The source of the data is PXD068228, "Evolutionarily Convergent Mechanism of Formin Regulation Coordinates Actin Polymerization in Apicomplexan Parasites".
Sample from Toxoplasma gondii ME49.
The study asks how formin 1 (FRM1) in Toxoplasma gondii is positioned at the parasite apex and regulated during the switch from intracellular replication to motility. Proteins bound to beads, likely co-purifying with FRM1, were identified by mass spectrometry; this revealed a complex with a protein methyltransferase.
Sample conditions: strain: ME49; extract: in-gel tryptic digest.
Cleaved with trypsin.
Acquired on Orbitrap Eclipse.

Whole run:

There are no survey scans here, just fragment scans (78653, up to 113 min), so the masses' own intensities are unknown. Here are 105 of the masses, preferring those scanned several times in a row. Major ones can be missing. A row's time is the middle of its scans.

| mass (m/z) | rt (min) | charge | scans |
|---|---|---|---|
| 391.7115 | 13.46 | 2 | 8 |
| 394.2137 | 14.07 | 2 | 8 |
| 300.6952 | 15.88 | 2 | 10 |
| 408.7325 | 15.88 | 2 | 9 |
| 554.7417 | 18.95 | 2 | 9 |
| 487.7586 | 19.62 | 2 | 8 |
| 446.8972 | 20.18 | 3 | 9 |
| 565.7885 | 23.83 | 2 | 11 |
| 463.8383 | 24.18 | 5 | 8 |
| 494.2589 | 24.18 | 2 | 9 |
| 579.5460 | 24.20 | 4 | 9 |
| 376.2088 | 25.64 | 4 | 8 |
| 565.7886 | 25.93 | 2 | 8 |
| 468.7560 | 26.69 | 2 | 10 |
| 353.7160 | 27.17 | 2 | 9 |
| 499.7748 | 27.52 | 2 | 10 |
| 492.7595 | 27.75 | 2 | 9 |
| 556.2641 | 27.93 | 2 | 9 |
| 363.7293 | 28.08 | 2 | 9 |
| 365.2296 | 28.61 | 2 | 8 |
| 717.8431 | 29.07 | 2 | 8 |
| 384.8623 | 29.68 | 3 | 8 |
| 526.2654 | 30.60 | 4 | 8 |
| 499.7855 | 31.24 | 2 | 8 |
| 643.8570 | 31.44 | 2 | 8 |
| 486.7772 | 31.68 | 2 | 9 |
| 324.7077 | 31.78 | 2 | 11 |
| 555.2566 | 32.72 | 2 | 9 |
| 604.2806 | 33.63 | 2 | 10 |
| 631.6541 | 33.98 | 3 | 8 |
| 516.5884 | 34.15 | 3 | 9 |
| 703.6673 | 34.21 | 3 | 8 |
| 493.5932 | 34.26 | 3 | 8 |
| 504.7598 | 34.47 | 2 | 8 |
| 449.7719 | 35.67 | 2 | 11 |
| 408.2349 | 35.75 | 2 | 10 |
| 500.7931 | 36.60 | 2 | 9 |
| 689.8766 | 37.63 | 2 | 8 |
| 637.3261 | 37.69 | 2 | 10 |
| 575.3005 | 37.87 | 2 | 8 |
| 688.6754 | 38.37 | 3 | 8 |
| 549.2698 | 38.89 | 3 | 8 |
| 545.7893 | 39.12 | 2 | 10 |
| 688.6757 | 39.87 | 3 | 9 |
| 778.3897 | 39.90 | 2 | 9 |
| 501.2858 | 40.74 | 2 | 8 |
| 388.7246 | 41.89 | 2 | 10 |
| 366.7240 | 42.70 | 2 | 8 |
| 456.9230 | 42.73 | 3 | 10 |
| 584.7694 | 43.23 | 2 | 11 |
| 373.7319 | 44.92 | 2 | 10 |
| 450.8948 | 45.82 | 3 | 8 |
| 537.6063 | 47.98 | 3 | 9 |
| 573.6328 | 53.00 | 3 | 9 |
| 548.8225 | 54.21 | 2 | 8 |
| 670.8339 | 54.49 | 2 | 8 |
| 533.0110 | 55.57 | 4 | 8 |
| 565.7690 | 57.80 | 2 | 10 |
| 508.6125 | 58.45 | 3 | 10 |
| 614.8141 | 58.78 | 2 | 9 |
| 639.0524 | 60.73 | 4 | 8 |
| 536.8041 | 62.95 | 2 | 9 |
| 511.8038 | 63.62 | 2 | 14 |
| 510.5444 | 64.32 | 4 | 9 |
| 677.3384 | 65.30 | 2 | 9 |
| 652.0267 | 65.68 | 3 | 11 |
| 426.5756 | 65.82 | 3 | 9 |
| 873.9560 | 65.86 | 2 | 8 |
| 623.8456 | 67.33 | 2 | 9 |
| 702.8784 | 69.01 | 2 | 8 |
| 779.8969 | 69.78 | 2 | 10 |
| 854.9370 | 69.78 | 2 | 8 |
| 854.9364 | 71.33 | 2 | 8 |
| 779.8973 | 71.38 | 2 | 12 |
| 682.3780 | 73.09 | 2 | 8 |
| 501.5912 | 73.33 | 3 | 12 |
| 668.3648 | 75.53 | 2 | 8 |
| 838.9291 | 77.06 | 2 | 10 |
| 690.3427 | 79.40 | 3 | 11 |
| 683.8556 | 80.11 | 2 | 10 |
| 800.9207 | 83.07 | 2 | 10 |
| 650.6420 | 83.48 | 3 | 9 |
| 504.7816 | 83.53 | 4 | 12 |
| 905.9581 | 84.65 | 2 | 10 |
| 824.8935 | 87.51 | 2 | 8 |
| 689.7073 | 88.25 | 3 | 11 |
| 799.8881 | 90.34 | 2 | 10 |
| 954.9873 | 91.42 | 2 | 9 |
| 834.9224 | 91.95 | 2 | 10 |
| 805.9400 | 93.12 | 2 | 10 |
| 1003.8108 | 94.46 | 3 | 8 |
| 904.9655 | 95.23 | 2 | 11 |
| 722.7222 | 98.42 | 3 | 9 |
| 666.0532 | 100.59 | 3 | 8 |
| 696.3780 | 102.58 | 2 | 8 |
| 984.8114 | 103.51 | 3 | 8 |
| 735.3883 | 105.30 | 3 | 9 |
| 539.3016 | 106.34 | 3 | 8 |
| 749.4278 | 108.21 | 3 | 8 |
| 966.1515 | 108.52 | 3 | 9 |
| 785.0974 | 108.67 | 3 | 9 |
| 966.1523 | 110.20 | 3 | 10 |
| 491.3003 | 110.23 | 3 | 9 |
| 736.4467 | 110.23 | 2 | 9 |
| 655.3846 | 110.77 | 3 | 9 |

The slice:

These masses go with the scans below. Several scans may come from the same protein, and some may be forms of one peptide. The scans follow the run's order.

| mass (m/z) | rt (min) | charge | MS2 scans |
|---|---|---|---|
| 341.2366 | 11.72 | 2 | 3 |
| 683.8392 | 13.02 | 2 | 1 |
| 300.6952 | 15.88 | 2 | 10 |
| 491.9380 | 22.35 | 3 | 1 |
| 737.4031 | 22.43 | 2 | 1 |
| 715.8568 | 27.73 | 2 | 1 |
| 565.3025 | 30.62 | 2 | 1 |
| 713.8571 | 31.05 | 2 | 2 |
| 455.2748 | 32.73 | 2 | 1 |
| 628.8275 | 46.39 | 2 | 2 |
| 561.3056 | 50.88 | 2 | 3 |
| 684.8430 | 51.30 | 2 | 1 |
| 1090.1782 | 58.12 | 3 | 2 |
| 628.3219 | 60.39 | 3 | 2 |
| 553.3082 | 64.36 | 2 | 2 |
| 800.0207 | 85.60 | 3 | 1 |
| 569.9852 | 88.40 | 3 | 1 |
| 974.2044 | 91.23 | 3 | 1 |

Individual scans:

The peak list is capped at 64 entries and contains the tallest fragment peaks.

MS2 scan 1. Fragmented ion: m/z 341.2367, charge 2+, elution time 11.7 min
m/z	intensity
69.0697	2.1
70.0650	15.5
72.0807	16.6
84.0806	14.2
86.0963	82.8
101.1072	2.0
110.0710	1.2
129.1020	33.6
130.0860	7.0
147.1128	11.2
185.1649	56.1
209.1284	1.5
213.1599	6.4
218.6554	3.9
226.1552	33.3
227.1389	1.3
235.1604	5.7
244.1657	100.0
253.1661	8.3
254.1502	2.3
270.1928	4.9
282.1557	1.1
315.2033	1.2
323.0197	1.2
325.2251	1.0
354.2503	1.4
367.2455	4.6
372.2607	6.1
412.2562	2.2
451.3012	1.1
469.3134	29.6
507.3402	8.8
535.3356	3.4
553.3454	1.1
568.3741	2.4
Marked peaks: -
Hits: unidentified

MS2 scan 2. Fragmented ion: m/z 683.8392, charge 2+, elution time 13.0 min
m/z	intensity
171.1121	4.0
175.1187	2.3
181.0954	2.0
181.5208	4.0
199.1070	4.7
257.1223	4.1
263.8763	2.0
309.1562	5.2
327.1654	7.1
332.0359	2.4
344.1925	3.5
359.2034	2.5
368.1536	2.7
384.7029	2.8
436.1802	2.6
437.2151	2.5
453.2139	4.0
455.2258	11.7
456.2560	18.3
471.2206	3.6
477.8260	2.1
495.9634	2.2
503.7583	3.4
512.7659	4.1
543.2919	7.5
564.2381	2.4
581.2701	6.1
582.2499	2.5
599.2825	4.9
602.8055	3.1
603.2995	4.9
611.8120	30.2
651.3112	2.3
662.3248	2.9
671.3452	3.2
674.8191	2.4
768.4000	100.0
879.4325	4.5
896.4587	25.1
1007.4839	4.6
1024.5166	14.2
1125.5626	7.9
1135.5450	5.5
Marked peaks: 175.1187 (y1 +R), 359.2034 (y3 +PS), 456.2560 (y4 +P), 543.2919 (y5 +S), 671.3452 (y6 +Q), 768.4000 (y7 +P), 384.7029 (y7 2+), 896.4587 (y8 +Q), 1024.5166 (y9 +Q), 512.7659 (y9 2+), 1125.5626 (y10 +T), 611.8120 (y11 2+ +P), 471.2206 (b5), 599.2825 (b6 +Q), 879.4325 (y8-NH3), 1007.4839 (y9-NH3), 503.7583 (y9-H2O 2+), 602.8055 (y11-H2O 2+), 603.2995 (y11-NH3 2+), 453.2139 (b5-H2O), 581.2701 (b6-H2O), 582.2499 (b6-NH3), 171.1121 (PT-CO internal), 181.0954 (PT-H2O internal), 199.1070 (PT internal), 257.1223 (QQ internal), 309.1562 (PTQ-H2O internal), 327.1654 (PTQ internal), 455.2258 (PTQQ internal)
Hits:
- GSPTQQPQSPPSR	99%
Source protein: Uncharacterized protein (TGME49_294970, A0A125YSB8)

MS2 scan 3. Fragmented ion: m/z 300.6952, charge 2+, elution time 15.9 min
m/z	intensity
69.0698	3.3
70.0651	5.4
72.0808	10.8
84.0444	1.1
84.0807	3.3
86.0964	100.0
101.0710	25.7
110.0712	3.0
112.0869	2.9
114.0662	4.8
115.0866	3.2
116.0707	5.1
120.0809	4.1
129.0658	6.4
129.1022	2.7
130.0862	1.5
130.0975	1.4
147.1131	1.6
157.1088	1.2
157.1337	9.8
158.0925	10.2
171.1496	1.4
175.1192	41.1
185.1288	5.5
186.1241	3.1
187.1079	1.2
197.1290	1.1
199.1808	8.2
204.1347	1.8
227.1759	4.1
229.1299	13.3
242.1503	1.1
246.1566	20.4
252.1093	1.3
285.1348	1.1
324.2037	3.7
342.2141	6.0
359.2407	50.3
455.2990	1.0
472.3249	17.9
Marked peaks: -
Hits: no reliable match

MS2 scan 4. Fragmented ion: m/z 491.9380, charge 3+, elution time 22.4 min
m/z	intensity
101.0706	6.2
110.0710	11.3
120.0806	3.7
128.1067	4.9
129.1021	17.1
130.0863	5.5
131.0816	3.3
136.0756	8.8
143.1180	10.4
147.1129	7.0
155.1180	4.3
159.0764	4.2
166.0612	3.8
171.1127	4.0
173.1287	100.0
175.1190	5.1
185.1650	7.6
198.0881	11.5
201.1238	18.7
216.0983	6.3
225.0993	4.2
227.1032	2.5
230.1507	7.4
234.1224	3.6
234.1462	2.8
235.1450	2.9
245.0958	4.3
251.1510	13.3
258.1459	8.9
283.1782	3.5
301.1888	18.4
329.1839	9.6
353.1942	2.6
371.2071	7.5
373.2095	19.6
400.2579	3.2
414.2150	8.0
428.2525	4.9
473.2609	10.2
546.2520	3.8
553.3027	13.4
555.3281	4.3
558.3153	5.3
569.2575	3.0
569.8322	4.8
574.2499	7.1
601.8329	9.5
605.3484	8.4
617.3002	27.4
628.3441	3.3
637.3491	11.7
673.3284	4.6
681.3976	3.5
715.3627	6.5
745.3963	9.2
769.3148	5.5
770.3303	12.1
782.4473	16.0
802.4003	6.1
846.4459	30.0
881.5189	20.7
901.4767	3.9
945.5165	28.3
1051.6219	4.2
Marked peaks: 147.1129 (y1 +K), 373.2095 (y3 +PE), 617.3002 (y5 +PM(ox)), 745.3963 (y6 +K), 846.4459 (y7 +T), 945.5165 (y8 +V), 473.2609 (y8 2+), 558.3153 (y10 2+ +GI), 601.8329 (y11 2+ +S), 637.3491 (y12 2+ +A), 201.1238 (b2 +TV), 129.1021 (y1-H2O), 130.0863 (y1-NH3), 258.1459 (y2-H2O), 553.3027 (y5-CH4SO), 681.3976 (y6-CH4SO), 782.4473 (y7-CH4SO), 881.5189 (y8-CH4SO), 1051.6219 (y10-CH4SO), 569.8322 (y11-CH4SO 2+), 605.3484 (y12-CH4SO 2+), 628.3441 (y12-H2O 2+), 173.1287 (a2), 131.0816 (AS-CO internal), 143.1180 (VA-CO internal), 159.0764 (AS internal), 171.1127 (VA internal), 198.0881 (ASG-H2O internal), 216.0983 (ASG internal), 227.1032 (PE internal), 230.1507 (TK internal), 245.0958 (PM(ox) internal), 329.1839 (ASGI internal)
Hits:
- TVASGIVTKPM(ox)PEK	99%
Source protein: Elongation factor Tu (TGME49_262380, A0A125YJ84)

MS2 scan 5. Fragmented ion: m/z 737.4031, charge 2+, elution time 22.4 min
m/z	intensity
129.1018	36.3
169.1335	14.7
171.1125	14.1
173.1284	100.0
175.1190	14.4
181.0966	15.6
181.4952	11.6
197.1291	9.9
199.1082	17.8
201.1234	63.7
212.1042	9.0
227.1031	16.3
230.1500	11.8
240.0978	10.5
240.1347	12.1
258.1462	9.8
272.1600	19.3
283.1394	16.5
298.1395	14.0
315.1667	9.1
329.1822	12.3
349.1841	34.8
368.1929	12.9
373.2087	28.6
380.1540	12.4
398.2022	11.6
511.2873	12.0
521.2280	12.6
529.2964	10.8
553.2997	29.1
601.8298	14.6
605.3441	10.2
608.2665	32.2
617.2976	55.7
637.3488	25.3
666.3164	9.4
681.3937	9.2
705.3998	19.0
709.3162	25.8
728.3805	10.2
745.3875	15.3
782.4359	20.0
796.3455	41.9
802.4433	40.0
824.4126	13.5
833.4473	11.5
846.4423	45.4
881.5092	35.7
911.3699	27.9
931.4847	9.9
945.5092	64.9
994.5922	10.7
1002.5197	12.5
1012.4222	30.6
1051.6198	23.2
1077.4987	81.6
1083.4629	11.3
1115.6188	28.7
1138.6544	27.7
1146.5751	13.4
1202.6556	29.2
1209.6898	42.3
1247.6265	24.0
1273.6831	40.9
The same neutral mass as scan 4, in a different charge state and at about the same time. Shared peaks include that scan's b2, y3, y5, y6, y7, y8, y11 2+ and y12 2+.
Marked peaks: 373.2087 (y3 +PEK), 617.2976 (y5 +PM(ox)), 745.3875 (y6 +K), 846.4423 (y7 +T), 945.5092 (y8 +V), 1115.6188 (y10 +GI), 1202.6556 (y11 +S), 601.8298 (y11 2+), 1273.6831 (y12 +A), 637.3488 (y12 2+), 201.1234 (b2 +TV), 272.1600 (b3 +A), 529.2964 (b6 +SGI), 129.1018 (y1-H2O), 258.1462 (y2-H2O), 553.2997 (y5-CH4SO), 681.3937 (y6-CH4SO), 881.5092 (y8-CH4SO), 994.5922 (y9-CH4SO), 1051.6198 (y10-CH4SO), 1138.6544 (y11-CH4SO), 1209.6898 (y12-CH4SO), 605.3441 (y12-CH4SO 2+), 398.2022 (b5-H2O), 511.2873 (b6-H2O), 173.1284 (a2), 705.3998 (precursor-CH4SO 2+), 315.1667 (VASG internal), 329.1822 (ASGI internal)
Hits:
- TVASGIVTKPM(ox)PEK	99%
Source protein: Elongation factor Tu (TGME49_262380, A0A125YJ84)

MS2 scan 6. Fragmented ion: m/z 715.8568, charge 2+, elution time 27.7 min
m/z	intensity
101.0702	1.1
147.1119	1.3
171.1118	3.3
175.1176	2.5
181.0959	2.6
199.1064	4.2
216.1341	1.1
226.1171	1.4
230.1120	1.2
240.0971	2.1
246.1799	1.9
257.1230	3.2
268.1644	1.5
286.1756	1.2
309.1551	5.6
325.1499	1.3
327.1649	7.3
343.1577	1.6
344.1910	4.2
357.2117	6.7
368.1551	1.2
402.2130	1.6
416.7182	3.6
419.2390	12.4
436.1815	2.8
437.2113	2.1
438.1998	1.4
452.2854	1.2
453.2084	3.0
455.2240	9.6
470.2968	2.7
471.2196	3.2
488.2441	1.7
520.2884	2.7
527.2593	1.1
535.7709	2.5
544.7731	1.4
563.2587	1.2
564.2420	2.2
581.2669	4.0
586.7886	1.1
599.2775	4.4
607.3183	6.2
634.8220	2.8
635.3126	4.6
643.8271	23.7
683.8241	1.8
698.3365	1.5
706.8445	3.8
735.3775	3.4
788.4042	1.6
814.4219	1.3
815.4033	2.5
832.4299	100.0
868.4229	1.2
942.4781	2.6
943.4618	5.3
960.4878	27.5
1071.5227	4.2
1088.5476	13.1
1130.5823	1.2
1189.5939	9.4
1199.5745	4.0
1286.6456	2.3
Marked peaks: 175.1176 (y1 +R), 419.2390 (y3 +PF), 520.2884 (y4 +T), 607.3183 (y5 +S), 735.3775 (y6 +Q), 832.4299 (y7 +P), 416.7182 (y7 2+), 960.4878 (y8 +Q), 1088.5476 (y9 +Q), 544.7731 (y9 2+), 1189.5939 (y10 +T), 1286.6456 (y11 +P), 643.8271 (y11 2+), 343.1577 (b4), 471.2196 (b5 +Q), 599.2775 (b6 +Q), 402.2130 (y3-NH3), 814.4219 (y7-H2O), 815.4033 (y7-NH3), 942.4781 (y8-H2O), 943.4618 (y8-NH3), 1071.5227 (y9-NH3), 535.7709 (y9-H2O 2+), 586.7886 (y10-NH3 2+), 634.8220 (y11-H2O 2+), 635.3126 (y11-NH3 2+), 325.1499 (b4-H2O), 453.2084 (b5-H2O), 581.2669 (b6-H2O), 706.8445 (precursor-H2O 2+), 171.1118 (PT-CO internal), 181.0959 (PT-H2O internal), 199.1064 (PT internal), 226.1171 (QP internal), 230.1120 (TQ internal), 257.1230 (QQ internal), 309.1551 (PTQ-H2O internal), 327.1649 (PTQ internal), 455.2240 (PTQQ internal), 101.0702 (immonium Q)
Hits:
- GSPTQQPQSTPFR	99%
Source protein: Uncharacterized protein (TGME49_294970, A0A125YSB8)

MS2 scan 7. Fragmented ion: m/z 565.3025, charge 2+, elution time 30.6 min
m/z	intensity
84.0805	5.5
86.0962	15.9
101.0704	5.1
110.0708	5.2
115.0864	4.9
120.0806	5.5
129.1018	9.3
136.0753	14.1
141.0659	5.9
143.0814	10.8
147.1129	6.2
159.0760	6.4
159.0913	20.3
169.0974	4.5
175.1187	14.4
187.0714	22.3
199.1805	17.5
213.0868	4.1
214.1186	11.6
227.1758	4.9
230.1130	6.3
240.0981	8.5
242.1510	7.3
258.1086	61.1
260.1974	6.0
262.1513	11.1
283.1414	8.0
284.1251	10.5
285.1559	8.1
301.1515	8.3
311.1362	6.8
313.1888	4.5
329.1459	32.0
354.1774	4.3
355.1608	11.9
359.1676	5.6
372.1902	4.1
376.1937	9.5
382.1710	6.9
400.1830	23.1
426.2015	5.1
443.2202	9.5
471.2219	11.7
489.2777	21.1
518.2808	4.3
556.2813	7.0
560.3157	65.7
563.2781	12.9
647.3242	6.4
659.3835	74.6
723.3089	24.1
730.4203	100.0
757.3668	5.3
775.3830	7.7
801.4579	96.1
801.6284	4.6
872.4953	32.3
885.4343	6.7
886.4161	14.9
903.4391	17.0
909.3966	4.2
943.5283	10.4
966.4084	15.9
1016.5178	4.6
Marked peaks: 175.1187 (y1 +R), 262.1513 (y2 +S), 376.1937 (y3 +N), 489.2777 (y4 +L), 560.3157 (y5 +A), 659.3835 (y6 +V), 730.4203 (y7 +A), 801.4579 (y8 +A), 872.4953 (y9 +A), 943.5283 (y10 +A), 187.0714 (b2 +AD), 258.1086 (b3 +A), 329.1459 (b4 +A), 400.1830 (b5 +A), 471.2219 (b6 +A), 359.1676 (y3-NH3), 240.0981 (b3-H2O), 311.1362 (b4-H2O), 382.1710 (b5-H2O), 159.0760 (a2), 230.1130 (a3), 301.1515 (a4), 372.1902 (a5), 115.0864 (AA-CO internal), 143.0814 (AA internal), 214.1186 (AAA internal), 242.1510 (AAV internal), 285.1559 (AAAA internal), 313.1888 (AAAV internal), 86.0962 (immonium L/I)
Hits:
- ADAAAAVALNSR	99%
Source protein: Uncharacterized protein (TGME49_270060, S8F1C7)

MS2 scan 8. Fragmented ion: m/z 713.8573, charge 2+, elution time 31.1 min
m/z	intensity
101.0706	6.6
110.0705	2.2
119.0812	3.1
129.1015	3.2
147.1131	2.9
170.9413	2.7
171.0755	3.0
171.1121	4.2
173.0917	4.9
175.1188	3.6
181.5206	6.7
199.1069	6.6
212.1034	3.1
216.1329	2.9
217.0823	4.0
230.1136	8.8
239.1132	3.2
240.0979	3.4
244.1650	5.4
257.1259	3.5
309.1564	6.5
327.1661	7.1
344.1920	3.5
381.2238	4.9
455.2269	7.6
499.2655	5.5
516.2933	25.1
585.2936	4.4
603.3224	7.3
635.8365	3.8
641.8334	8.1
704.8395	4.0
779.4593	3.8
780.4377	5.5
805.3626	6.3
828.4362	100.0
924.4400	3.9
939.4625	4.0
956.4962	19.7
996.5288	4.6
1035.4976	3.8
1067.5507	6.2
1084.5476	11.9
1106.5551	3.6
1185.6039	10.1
Marked peaks: 175.1188 (y1 +R), 516.2933 (y4 +PPF), 603.3224 (y5 +S), 828.4362 (y7 +PQ), 956.4962 (y8 +Q), 1084.5476 (y9 +Q), 1185.6039 (y10 +T), 641.8334 (y11 2+ +P), 499.2655 (y4-NH3), 939.4625 (y8-NH3), 171.1121 (PT-CO internal), 199.1069 (PT internal), 212.1034 (TQ-H2O internal), 230.1136 (TQ internal), 257.1259 (QQ internal), 309.1564 (PTQ-H2O internal), 327.1661 (PTQ internal), 455.2269 (PTQQ internal), 101.0706 (immonium Q)
Hits:
- GSPTQQPQSPPFR	99%
Source protein: Uncharacterized protein (TGME49_294970, A0A125YSB8)

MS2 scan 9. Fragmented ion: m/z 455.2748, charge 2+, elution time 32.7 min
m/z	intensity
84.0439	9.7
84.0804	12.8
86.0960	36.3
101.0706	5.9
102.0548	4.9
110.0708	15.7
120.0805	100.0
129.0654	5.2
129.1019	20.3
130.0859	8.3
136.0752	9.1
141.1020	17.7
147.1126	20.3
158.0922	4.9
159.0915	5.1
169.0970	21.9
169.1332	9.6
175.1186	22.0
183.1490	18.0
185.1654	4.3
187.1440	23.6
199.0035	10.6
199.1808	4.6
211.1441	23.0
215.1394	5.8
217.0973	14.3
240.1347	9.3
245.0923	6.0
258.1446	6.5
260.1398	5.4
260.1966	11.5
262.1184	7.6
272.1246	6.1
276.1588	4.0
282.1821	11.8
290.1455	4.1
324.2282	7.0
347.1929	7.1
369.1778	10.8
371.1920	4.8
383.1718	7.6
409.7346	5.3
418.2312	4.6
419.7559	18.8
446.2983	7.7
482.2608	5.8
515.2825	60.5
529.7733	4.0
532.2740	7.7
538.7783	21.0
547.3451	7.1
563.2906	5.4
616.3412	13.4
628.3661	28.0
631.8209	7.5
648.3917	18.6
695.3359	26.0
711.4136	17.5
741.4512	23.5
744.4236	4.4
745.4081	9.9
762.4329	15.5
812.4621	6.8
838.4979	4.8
Marked peaks: 147.1126 (y1 +K), 276.1588 (y2 +E), 347.1929 (y3 +A), 418.2312 (y4 +A), 515.2825 (y5 +P), 258.1446 (y5 2+), 628.3661 (y6 +L), 741.4512 (y7 +L), 838.4979 (y8 +P), 419.7559 (y8 2+), 169.0970 (b2 +AP), 282.1821 (b3 +L), 129.1019 (y1-H2O), 130.0859 (y1-NH3), 141.1020 (a2), 240.1347 (PAA internal), 272.1246 (AAE internal), 324.2282 (PLL internal), 369.1778 (PAAE internal), 84.0439 (immonium E-H2O), 84.0804 (immonium K-NH3), 86.0960 (immonium L/I), 102.0548 (immonium E)
Hits:
- APLLPAAEK	99%
Source protein: Uncharacterized protein (TGME49_270060, S8F1C7)

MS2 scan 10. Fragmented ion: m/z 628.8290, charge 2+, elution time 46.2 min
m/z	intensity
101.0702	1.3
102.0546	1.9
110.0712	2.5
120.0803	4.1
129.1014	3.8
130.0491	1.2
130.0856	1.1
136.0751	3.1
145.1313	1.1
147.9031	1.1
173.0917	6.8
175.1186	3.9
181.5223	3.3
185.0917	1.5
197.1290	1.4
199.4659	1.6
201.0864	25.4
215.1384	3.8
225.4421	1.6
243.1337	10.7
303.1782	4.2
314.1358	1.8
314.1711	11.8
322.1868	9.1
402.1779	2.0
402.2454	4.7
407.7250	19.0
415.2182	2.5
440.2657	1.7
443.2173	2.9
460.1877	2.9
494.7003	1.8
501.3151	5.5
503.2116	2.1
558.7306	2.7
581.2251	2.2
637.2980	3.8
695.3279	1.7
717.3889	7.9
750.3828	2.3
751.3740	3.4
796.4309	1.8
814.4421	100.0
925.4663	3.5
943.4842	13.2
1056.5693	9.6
Marked peaks: 175.1186 (y1 +R), 303.1782 (y3 +AG), 402.2454 (y4 +V), 501.3151 (y5 +V), 717.3889 (y7 +SE), 814.4421 (y8 +P), 407.7250 (y8 2+), 943.4842 (y9 +E), 1056.5693 (y10 +L), 201.0864 (b2 +AE), 314.1711 (b3 +L), 443.2173 (b4 +E), 796.4309 (y8-H2O), 925.4663 (y9-H2O), 173.0917 (a2), 415.2182 (a4), 185.0917 (PS internal), 215.1384 (EL-CO internal), 243.1337 (EL internal), 314.1358 (EPS internal), 102.0546 (immonium E)
Hits:
- AELEPSEVVAGR	99%
Source protein: Uncharacterized protein (TGME49_294970, A0A125YSB8)

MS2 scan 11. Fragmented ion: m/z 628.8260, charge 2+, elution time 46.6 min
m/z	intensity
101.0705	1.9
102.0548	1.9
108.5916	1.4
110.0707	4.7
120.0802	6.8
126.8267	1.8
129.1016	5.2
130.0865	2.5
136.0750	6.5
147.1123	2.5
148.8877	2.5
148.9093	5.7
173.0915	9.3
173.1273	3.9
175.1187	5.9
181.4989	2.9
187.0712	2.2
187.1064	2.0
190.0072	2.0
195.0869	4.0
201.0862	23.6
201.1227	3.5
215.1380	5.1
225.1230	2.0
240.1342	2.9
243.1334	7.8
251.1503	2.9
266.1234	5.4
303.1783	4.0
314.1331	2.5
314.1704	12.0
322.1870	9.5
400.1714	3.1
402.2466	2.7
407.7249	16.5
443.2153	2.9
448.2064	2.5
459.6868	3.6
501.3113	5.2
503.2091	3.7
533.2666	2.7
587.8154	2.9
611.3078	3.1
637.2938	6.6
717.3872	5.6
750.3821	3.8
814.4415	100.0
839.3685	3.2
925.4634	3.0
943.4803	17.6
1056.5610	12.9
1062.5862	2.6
The same precursor as scan 10 and at about the same time. The peaks in common include that scan's y3, y4, y5, y7, y8, y8 2+, y9 and y10.
Marked peaks: 175.1187 (y1 +R), 303.1783 (y3 +AG), 402.2466 (y4 +V), 501.3113 (y5 +V), 717.3872 (y7 +SE), 814.4415 (y8 +P), 407.7249 (y8 2+), 943.4803 (y9 +E), 1056.5610 (y10 +L), 201.0862 (b2 +AE), 314.1704 (b3 +L), 443.2153 (b4 +E), 925.4634 (y9-H2O), 173.0915 (a2), 215.1380 (EL-CO internal), 225.1230 (EL-H2O internal), 243.1334 (EL internal), 314.1331 (EPS internal), 102.0548 (immonium E)
Hits:
- AELEPSEVVAGR	99%
Source protein: Uncharacterized protein (TGME49_294970, A0A125YSB8)

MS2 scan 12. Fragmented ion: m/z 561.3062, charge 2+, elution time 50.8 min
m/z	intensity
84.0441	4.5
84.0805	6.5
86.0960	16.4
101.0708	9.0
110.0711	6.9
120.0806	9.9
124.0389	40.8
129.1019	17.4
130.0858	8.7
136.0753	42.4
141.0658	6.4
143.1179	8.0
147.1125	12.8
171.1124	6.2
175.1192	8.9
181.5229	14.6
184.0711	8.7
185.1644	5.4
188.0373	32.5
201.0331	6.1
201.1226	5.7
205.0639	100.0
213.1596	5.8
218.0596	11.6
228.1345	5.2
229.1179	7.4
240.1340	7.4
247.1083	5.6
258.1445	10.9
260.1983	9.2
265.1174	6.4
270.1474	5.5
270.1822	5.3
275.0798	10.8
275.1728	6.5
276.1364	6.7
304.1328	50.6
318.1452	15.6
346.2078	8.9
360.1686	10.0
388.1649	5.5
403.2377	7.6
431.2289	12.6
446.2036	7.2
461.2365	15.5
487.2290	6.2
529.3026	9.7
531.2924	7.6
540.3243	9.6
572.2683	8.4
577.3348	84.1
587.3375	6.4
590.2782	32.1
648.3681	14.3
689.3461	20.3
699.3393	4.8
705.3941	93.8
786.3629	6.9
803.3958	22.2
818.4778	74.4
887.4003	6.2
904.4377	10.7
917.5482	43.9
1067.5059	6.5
Marked peaks: 147.1125 (y1 +K), 260.1983 (y2 +L), 577.3348 (y5 +PGY), 648.3681 (y6 +A), 705.3941 (y7 +G), 818.4778 (y8 +L), 917.5482 (y9 +V), 205.0639 (b2 +GM(ox)), 304.1328 (b3 +V), 129.1019 (y1-H2O), 130.0858 (y1-NH3), 141.0658 (b2-CH4SO), 240.1340 (b3-CH4SO), 276.1364 (a3), 529.3026 (precursor-CH4SO 2+), 143.1179 (LG-CO internal), 171.1124 (LG internal), 185.1644 (VL-CO internal), 213.1596 (VL internal), 270.1822 (VLG internal), 318.1452 (PGY internal), 431.2289 (PGYL internal), 84.0805 (immonium K-NH3), 86.0960 (immonium L/I), 136.0753 (immonium Y)
Hits:
- GM(ox)VLGAPGYLK	99%
Source protein: Elongation factor Tu (TGME49_262380, A0A125YJ84)

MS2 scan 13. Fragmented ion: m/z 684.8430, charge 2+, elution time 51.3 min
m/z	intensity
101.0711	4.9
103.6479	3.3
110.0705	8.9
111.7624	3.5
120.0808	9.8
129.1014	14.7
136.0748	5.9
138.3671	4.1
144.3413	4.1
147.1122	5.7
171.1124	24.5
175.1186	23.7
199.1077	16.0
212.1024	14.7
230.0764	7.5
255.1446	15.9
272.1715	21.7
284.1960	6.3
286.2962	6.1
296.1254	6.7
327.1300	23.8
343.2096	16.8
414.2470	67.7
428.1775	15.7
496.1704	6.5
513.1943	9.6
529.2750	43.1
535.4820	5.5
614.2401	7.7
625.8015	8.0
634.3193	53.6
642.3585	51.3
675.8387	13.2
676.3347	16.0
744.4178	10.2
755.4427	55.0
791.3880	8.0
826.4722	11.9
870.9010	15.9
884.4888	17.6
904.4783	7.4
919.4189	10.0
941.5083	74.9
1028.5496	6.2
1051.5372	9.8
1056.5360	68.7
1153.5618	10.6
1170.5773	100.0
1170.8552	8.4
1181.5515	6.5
Marked peaks: 175.1186 (y1 +R), 272.1715 (y2 +P), 343.2096 (y3 +A), 414.2470 (y4 +A), 529.2750 (y5 +D), 642.3585 (y6 +L), 755.4427 (y7 +L), 884.4888 (y8 +E), 941.5083 (y9 +G), 1056.5360 (y10 +D), 1170.5773 (y11 +N), 634.3193 (y12 2+ +P), 199.1077 (b2 +TP), 428.1775 (b4 +ND), 614.2401 (b6 +GE), 255.1446 (y2-NH3), 1153.5618 (y11-NH3), 625.8015 (y12-NH3 2+), 296.1254 (b3-NH3), 171.1124 (a2), 675.8387 (precursor-H2O 2+), 676.3347 (precursor-NH3 2+), 212.1024 (PN internal), 230.0764 (ND internal), 327.1300 (PND internal), 513.1943 (PNDGE internal)
Hits:
- TPNDGELLDAAPR	99%
Source protein: Uncharacterized protein (TGME49_270060, S8F1C7)

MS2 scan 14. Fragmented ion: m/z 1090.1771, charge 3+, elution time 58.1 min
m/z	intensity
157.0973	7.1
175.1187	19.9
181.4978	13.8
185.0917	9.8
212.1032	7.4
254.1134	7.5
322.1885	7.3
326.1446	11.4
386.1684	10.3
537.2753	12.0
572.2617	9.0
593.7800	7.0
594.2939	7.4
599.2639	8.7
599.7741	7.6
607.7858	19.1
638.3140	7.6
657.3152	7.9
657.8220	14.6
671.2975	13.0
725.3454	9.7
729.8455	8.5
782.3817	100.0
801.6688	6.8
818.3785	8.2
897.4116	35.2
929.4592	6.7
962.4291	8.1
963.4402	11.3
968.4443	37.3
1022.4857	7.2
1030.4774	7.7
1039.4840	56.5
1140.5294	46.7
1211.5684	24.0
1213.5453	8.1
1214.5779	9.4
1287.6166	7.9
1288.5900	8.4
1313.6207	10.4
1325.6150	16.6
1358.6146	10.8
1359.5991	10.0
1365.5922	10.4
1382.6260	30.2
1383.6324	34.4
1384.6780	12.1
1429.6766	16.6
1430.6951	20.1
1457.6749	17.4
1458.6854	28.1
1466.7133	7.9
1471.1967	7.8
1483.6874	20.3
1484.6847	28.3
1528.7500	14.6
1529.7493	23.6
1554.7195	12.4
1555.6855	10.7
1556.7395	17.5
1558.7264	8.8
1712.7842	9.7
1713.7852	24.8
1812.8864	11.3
Marked peaks: 175.1187 (y1 +R), 322.1885 (y2 +F), 537.2753 (y5 +GAS), 638.3140 (y6 +T), 725.3454 (y7 +S), 782.3817 (y8 +G), 897.4116 (y9 +D), 968.4443 (y10 +A), 1039.4840 (y11 +A), 1140.5294 (y12 +T), 1211.5684 (y13 +A), 1325.6150 (y14 +N), 1382.6260 (y15 +G), 1483.6874 (y16 +T), 1554.7195 (y17 +A), 1712.7842 (y19 +GT), 962.4291 (b9), 1358.6146 (b13), 1457.6749 (b14 +V), 1556.7395 (b15 +V), 1365.5922 (y15-NH3), 1287.6166 (y27-H2O 2+), 671.2975 (b13-NH3 2+), 1429.6766 (a14), 1528.7500 (a15), 157.0973 (VG internal), 185.0917 (SP internal), 212.1032 (PN internal), 326.1446 (PNN internal), 386.1684 (PSSN internal), 1383.6324 (y15 isotope), 1458.6854 (b14 isotope), 1484.6847 (y16 isotope), 1529.7493 (a15 isotope)
Hits:
- GSPSSNFERPNNAVVGTATGNATAADGSTGASFR	99%
Source protein: Uncharacterized protein (TGME49_270060, S8F1C7)

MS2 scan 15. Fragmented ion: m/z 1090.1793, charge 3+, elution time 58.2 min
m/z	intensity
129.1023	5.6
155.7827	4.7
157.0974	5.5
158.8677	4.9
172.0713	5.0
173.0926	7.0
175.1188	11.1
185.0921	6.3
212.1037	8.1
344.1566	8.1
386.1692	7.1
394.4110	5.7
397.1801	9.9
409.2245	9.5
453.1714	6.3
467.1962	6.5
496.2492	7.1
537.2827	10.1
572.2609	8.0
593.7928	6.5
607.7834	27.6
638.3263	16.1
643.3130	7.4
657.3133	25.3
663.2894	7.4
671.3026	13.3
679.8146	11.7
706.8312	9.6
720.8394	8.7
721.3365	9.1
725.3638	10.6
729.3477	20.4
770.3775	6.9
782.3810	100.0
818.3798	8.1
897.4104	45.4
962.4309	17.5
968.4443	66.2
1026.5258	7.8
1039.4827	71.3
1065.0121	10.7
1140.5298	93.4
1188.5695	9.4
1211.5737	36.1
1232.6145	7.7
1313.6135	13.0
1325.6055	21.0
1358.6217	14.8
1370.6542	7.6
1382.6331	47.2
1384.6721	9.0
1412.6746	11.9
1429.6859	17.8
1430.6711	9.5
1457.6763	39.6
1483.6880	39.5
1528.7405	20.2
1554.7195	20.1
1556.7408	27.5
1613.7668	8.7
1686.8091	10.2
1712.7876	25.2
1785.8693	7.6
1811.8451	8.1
The same precursor as scan 14 and at about the same time. Shared peaks include scan 14's y11, y12, y13, y14, y15, y16, y17 and y19.
Marked peaks: 175.1188 (y1 +R), 409.2245 (y3 +SF), 537.2827 (y5 +GA), 638.3263 (y6 +T), 725.3638 (y7 +S), 782.3810 (y8 +G), 897.4104 (y9 +D), 968.4443 (y10 +A), 1039.4827 (y11 +A), 1140.5298 (y12 +T), 1211.5737 (y13 +A), 1325.6055 (y14 +N), 1382.6331 (y15 +G), 1483.6880 (y16 +T), 1554.7195 (y17 +A), 1712.7876 (y19 +GT), 1811.8451 (y20 +V), 962.4309 (b9), 1358.6217 (b13), 679.8146 (b13 2+), 1457.6763 (b14 +V), 729.3477 (b14 2+), 1556.7408 (b15 +V), 1613.7668 (b16 +G), 1785.8693 (b18 +TA), 1065.0121 (b22 2+), 1430.6711 (b31 2+), 671.3026 (b13-NH3 2+), 720.8394 (b14-NH3 2+), 770.3775 (b15-NH3 2+), 1429.6859 (a14), 129.1023 (VG-CO internal), 157.0974 (VG internal), 172.0713 (GN internal), 173.0926 (TA internal), 185.0921 (SP internal), 212.1037 (PN internal), 344.1566 (ATGN internal), 386.1692 (PSSN internal), 496.2492 (PNNAV internal), 721.3365 (b14-NH3 2+ isotope)
Hits:
- GSPSSNFERPNNAVVGTATGNATAADGSTGASFR	99%
Source protein: Uncharacterized protein (TGME49_270060, S8F1C7)

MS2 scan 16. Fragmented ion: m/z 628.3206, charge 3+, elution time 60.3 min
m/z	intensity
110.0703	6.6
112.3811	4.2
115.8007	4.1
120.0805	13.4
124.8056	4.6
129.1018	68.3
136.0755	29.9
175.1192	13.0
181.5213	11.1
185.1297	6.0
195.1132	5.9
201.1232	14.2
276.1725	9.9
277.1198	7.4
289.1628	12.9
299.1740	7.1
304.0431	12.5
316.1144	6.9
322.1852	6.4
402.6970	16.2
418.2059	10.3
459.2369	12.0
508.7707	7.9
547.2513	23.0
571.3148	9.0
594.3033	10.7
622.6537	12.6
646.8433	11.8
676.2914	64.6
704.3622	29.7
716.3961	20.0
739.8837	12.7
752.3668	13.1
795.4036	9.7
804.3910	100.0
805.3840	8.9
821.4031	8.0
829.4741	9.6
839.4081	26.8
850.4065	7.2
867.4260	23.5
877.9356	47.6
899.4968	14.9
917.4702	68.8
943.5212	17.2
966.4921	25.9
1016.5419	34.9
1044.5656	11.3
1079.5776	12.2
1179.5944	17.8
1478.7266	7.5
Marked peaks: 175.1192 (y1 +R), 289.1628 (y3 +GG), 418.2059 (y4 +E), 547.2513 (y5 +E), 676.2914 (y6 +E), 804.3910 (y7 +K), 402.6970 (y7 2+), 917.4702 (y8 +L), 459.2369 (y8 2+), 1016.5419 (y9 +V), 508.7707 (y9 2+), 1179.5944 (y10 +Y), 646.8433 (y11 2+ +L), 1478.7266 (y13 +AD), 739.8837 (y13 2+), 877.9356 (y15 2+ +FE), 276.1725 (b2 +KF), 704.3622 (b6), 867.4260 (b7 +Y), 966.4921 (b8 +V), 1079.5776 (b9 +L), 795.4036 (y14-H2O 2+), 850.4065 (b7-NH3), 622.6537 (precursor-NH3 3+), 277.1198 (FE internal), 316.1144 (EAD internal), 120.0805 (immonium F), 136.0755 (immonium Y)
Hits:
- KFEADLYVLKEEEGGR	99%
Source protein: Elongation factor Tu (TGME49_262380, A0A125YJ84)

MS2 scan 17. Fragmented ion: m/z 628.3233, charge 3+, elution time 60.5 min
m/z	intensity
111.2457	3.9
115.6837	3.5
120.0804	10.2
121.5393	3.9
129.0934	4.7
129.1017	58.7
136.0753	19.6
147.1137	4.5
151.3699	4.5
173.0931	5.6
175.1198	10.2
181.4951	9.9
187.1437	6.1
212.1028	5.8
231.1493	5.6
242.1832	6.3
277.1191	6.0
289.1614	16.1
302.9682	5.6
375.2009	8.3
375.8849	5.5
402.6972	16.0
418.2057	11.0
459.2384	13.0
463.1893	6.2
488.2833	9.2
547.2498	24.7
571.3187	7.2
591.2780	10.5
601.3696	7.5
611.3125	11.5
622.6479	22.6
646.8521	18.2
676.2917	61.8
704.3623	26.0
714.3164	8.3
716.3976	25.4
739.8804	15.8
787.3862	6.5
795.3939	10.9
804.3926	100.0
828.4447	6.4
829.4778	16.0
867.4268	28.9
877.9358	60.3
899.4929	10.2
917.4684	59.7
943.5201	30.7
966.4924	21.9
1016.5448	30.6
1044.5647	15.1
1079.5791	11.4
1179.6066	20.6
Same precursor as scan 16 and at about the same time. Shared peaks include that scan's y7 2+, y8, y8 2+, y9, y10, y11 2+, y13 2+ and y15 2+.
Marked peaks: 175.1198 (y1 +R), 289.1614 (y3 +GG), 418.2057 (y4 +E), 547.2498 (y5 +E), 676.2917 (y6 +E), 804.3926 (y7 +K), 402.6972 (y7 2+), 917.4684 (y8 +L), 459.2384 (y8 2+), 1016.5448 (y9 +V), 1179.6066 (y10 +Y), 646.8521 (y11 2+ +L), 739.8804 (y13 2+ +AD), 877.9358 (y15 2+ +FE), 591.2780 (b5), 704.3623 (b6 +L), 867.4268 (b7 +Y), 966.4924 (b8 +V), 1079.5791 (b9 +L), 795.3939 (y14-H2O 2+), 622.6479 (precursor-NH3 3+), 277.1191 (FE internal), 120.0804 (immonium F), 136.0753 (immonium Y)
Hits:
- KFEADLYVLKEEEGGR	99%
Source protein: Elongation factor Tu (TGME49_262380, A0A125YJ84)

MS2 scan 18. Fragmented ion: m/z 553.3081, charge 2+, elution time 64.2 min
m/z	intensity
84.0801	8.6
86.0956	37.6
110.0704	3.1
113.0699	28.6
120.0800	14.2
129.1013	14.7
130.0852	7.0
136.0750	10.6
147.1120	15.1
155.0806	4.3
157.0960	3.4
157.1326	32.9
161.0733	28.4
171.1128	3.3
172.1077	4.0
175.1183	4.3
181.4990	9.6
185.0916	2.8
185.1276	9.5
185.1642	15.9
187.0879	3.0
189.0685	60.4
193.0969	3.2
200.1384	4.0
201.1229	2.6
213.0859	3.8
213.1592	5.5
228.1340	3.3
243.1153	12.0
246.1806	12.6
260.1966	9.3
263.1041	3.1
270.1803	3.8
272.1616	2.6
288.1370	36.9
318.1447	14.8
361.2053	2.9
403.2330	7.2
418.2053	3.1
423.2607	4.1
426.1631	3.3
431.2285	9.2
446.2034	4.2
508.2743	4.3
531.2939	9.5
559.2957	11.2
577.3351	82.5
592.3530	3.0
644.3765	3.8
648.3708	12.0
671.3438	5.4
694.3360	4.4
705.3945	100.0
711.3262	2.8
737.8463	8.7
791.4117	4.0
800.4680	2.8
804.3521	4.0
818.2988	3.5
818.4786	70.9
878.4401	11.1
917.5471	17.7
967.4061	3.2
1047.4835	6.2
Against scan 12, the neutral mass is about 16.00 Da lighter. Recurring here: scan 12's y1, y2, y5, y6, y7, y8 and y9. Moved by the same mass: scan 12's b2 to 189.0685, b3 to 288.1370.
Marked peaks: 147.1120 (y1 +K), 260.1966 (y2 +L), 423.2607 (y3 +Y), 577.3351 (y5 +PG), 648.3708 (y6 +A), 705.3945 (y7 +G), 818.4786 (y8 +L), 917.5471 (y9 +V), 189.0685 (b2 +GM), 288.1370 (b3 +V), 129.1013 (y1-H2O), 130.0852 (y1-NH3), 161.0733 (a2), 155.0806 (PG internal), 171.1128 (LG internal), 185.1642 (VL-CO internal), 213.1592 (VL internal), 270.1803 (VLG internal), 318.1447 (PGY internal), 431.2285 (PGYL internal), 84.0801 (immonium K-NH3), 86.0956 (immonium L/I), 136.0750 (immonium Y)
Hits:
- GMVLGAPGYLK	99%
Source protein: Elongation factor Tu (TGME49_262380, A0A125YJ84)

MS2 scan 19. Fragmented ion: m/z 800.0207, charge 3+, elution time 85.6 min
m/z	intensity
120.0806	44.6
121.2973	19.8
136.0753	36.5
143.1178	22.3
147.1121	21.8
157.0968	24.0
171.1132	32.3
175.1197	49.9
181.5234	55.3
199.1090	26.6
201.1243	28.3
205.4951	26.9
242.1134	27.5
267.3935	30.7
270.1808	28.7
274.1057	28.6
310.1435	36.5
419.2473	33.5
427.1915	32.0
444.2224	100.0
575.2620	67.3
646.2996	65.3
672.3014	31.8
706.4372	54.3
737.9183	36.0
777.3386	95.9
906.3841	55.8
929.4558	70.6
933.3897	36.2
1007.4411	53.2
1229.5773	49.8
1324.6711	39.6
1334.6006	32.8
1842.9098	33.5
Marked peaks: 175.1197 (y1 +R), 444.2224 (y4 +PGD), 575.2620 (y5 +M), 646.2996 (y6 +A), 777.3386 (y7 +M), 906.3841 (y8 +E), 1007.4411 (y9 +T), 274.1057 (b3 +TGD), 427.1915 (y4-NH3), 933.3897 (b9-H2O)
Hits:
- TGDMAC(cam)TITLPETTEMAMPGDR	90%
Source protein: Elongation factor Tu (TGME49_262380, A0A125YJ84)

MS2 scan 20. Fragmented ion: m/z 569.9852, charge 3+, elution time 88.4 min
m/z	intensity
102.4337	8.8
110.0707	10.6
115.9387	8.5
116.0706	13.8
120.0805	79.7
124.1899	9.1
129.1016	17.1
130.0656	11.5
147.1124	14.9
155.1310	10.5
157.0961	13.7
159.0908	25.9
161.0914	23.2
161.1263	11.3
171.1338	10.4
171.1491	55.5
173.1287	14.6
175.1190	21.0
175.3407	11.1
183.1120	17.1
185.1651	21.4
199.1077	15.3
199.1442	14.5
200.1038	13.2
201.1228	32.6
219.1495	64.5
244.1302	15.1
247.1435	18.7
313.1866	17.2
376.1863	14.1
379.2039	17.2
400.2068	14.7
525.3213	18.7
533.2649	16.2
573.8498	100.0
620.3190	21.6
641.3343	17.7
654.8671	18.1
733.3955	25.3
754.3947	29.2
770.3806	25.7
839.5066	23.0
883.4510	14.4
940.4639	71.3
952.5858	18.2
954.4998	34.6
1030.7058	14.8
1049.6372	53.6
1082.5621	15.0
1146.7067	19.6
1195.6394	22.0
Marked peaks: 175.1190 (y1 +R), 641.3343 (y5), 770.3806 (y6 +E), 883.4510 (y7 +I), 954.4998 (y8 +A), 1082.5621 (y9 +Q), 1195.6394 (y10 +L), 654.8671 (y11 2+ +I), 201.1228 (b2 +LS), 244.1302 (y4-NH3 2+), 533.2649 (y9-NH3 2+), 183.1120 (b2-H2O), 173.1287 (a2), 313.1866 (AQI internal), 110.0707 (immonium H)
Hits:
- LSAQILQAIEHISER	99%
Source protein: Uncharacterized protein (TGME49_270060, S8F1C7)

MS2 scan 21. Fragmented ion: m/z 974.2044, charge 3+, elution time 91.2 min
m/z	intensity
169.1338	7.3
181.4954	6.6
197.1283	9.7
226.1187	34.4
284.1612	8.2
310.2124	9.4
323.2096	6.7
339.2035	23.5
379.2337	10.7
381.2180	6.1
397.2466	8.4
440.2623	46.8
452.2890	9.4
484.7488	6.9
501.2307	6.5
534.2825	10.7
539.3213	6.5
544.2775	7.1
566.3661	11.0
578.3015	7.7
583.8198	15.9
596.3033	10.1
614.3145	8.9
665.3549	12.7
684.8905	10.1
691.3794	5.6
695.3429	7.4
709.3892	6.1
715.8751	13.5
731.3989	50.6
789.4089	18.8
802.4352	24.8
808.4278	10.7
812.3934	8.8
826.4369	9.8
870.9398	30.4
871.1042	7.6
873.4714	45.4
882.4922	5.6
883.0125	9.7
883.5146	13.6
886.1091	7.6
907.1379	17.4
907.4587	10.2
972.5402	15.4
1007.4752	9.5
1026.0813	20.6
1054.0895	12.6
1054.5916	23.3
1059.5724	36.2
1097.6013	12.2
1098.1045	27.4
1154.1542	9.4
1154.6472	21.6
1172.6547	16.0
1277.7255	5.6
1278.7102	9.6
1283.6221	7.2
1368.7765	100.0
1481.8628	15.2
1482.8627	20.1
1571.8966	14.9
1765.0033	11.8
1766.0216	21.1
Marked peaks: 440.2623 (y4), 731.3989 (y7 +PGH), 802.4352 (y8 +A), 873.4714 (y9 +A), 972.5402 (y10 +V), 1059.5724 (y11 +S), 1172.6547 (y12 +L), 1368.7765 (y14 +PV), 684.8905 (y14 2+), 1481.8628 (y15 +L), 1765.0033 (y18 +PSV), 883.0125 (y18 2+), 1054.0895 (y22 2+), 1097.6013 (y23 2+ +S), 1154.1542 (y24 2+ +L), 501.2307 (b5), 614.3145 (b6 +I), 1154.6472 (y12-H2O), 596.3033 (b6-H2O), 709.3892 (b7-H2O), 169.1338 (PV-CO internal), 197.1283 (PV internal), 226.1187 (PQ internal), 284.1612 (PSV internal), 310.2124 (VLP internal), 339.2035 (PQI internal), 397.2466 (PSVL internal), 452.2890 (PQIL internal), 539.3213 (PQILS internal), 883.5146 (y18 2+ isotope), 1054.5916 (y22 2+ isotope), 1098.1045 (y23 2+ isotope), 1482.8627 (y15 isotope), 1766.0216 (y18 isotope)
Hits:
- SSTPQILSGPTSPSVLPVLSVAAPGHPPAR	90%
Source protein: Uncharacterized protein (TGME49_294970, A0A125YSB8)

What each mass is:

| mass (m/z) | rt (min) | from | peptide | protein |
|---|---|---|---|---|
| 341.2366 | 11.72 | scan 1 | no label | - |
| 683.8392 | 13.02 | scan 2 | GSPTQQPQSPPSR | Uncharacterized protein (A0A125YSB8) |
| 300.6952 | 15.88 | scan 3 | no label | - |
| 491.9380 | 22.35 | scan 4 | TVASGIVTKPM(ox)PEK | Elongation factor Tu (A0A125YJ84) |
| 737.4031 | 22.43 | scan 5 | TVASGIVTKPM(ox)PEK | Elongation factor Tu (A0A125YJ84) |
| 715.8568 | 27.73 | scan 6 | GSPTQQPQSTPFR | Uncharacterized protein (A0A125YSB8) |
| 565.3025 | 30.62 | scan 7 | ADAAAAVALNSR | Uncharacterized protein (S8F1C7) |
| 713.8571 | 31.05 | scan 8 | GSPTQQPQSPPFR | Uncharacterized protein (A0A125YSB8) |
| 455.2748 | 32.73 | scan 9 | APLLPAAEK | Uncharacterized protein (S8F1C7) |
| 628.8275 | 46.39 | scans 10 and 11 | AELEPSEVVAGR | Uncharacterized protein (A0A125YSB8) |
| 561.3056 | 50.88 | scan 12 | GM(ox)VLGAPGYLK | Elongation factor Tu (A0A125YJ84) |
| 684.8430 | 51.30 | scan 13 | TPNDGELLDAAPR | Uncharacterized protein (S8F1C7) |
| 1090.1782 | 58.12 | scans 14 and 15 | GSPSSNFERPNNAVVGTATGNATAADGSTGASFR | Uncharacterized protein (S8F1C7) |
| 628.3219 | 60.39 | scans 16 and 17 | KFEADLYVLKEEEGGR | Elongation factor Tu (A0A125YJ84) |
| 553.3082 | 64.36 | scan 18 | GMVLGAPGYLK | Elongation factor Tu (A0A125YJ84) |
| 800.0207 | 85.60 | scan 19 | TGDMAC(cam)TITLPETTEMAMPGDR | Elongation factor Tu (A0A125YJ84) |
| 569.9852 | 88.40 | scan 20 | LSAQILQAIEHISER | Uncharacterized protein (S8F1C7) |
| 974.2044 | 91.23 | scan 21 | SSTPQILSGPTSPSVLPVLSVAAPGHPPAR | Uncharacterized protein (A0A125YSB8) |

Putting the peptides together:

- Scans 2, 6, 8, 10, 11 and 21: 5 peptides of Uncharacterized protein (TGME49_294970, A0A125YSB8). These scans cover residues 178-207, 316-341, 355-367 and 547-558 of its 659 residues.
- Scans 4, 5, 12, 16, 17, 18 and 19: 4 peptides of Elongation factor Tu (TGME49_262380, A0A125YJ84). These scans cover residues 446-456, 460-475, 491-512 and 539-552 of its 552 residues.
- Scans 7, 9, 13, 14, 15 and 20: 5 peptides of Uncharacterized protein (TGME49_270060, S8F1C7). These scans cover residues 64-78, 193-205, 249-260, 390-423 and 643-651 of its 654 residues.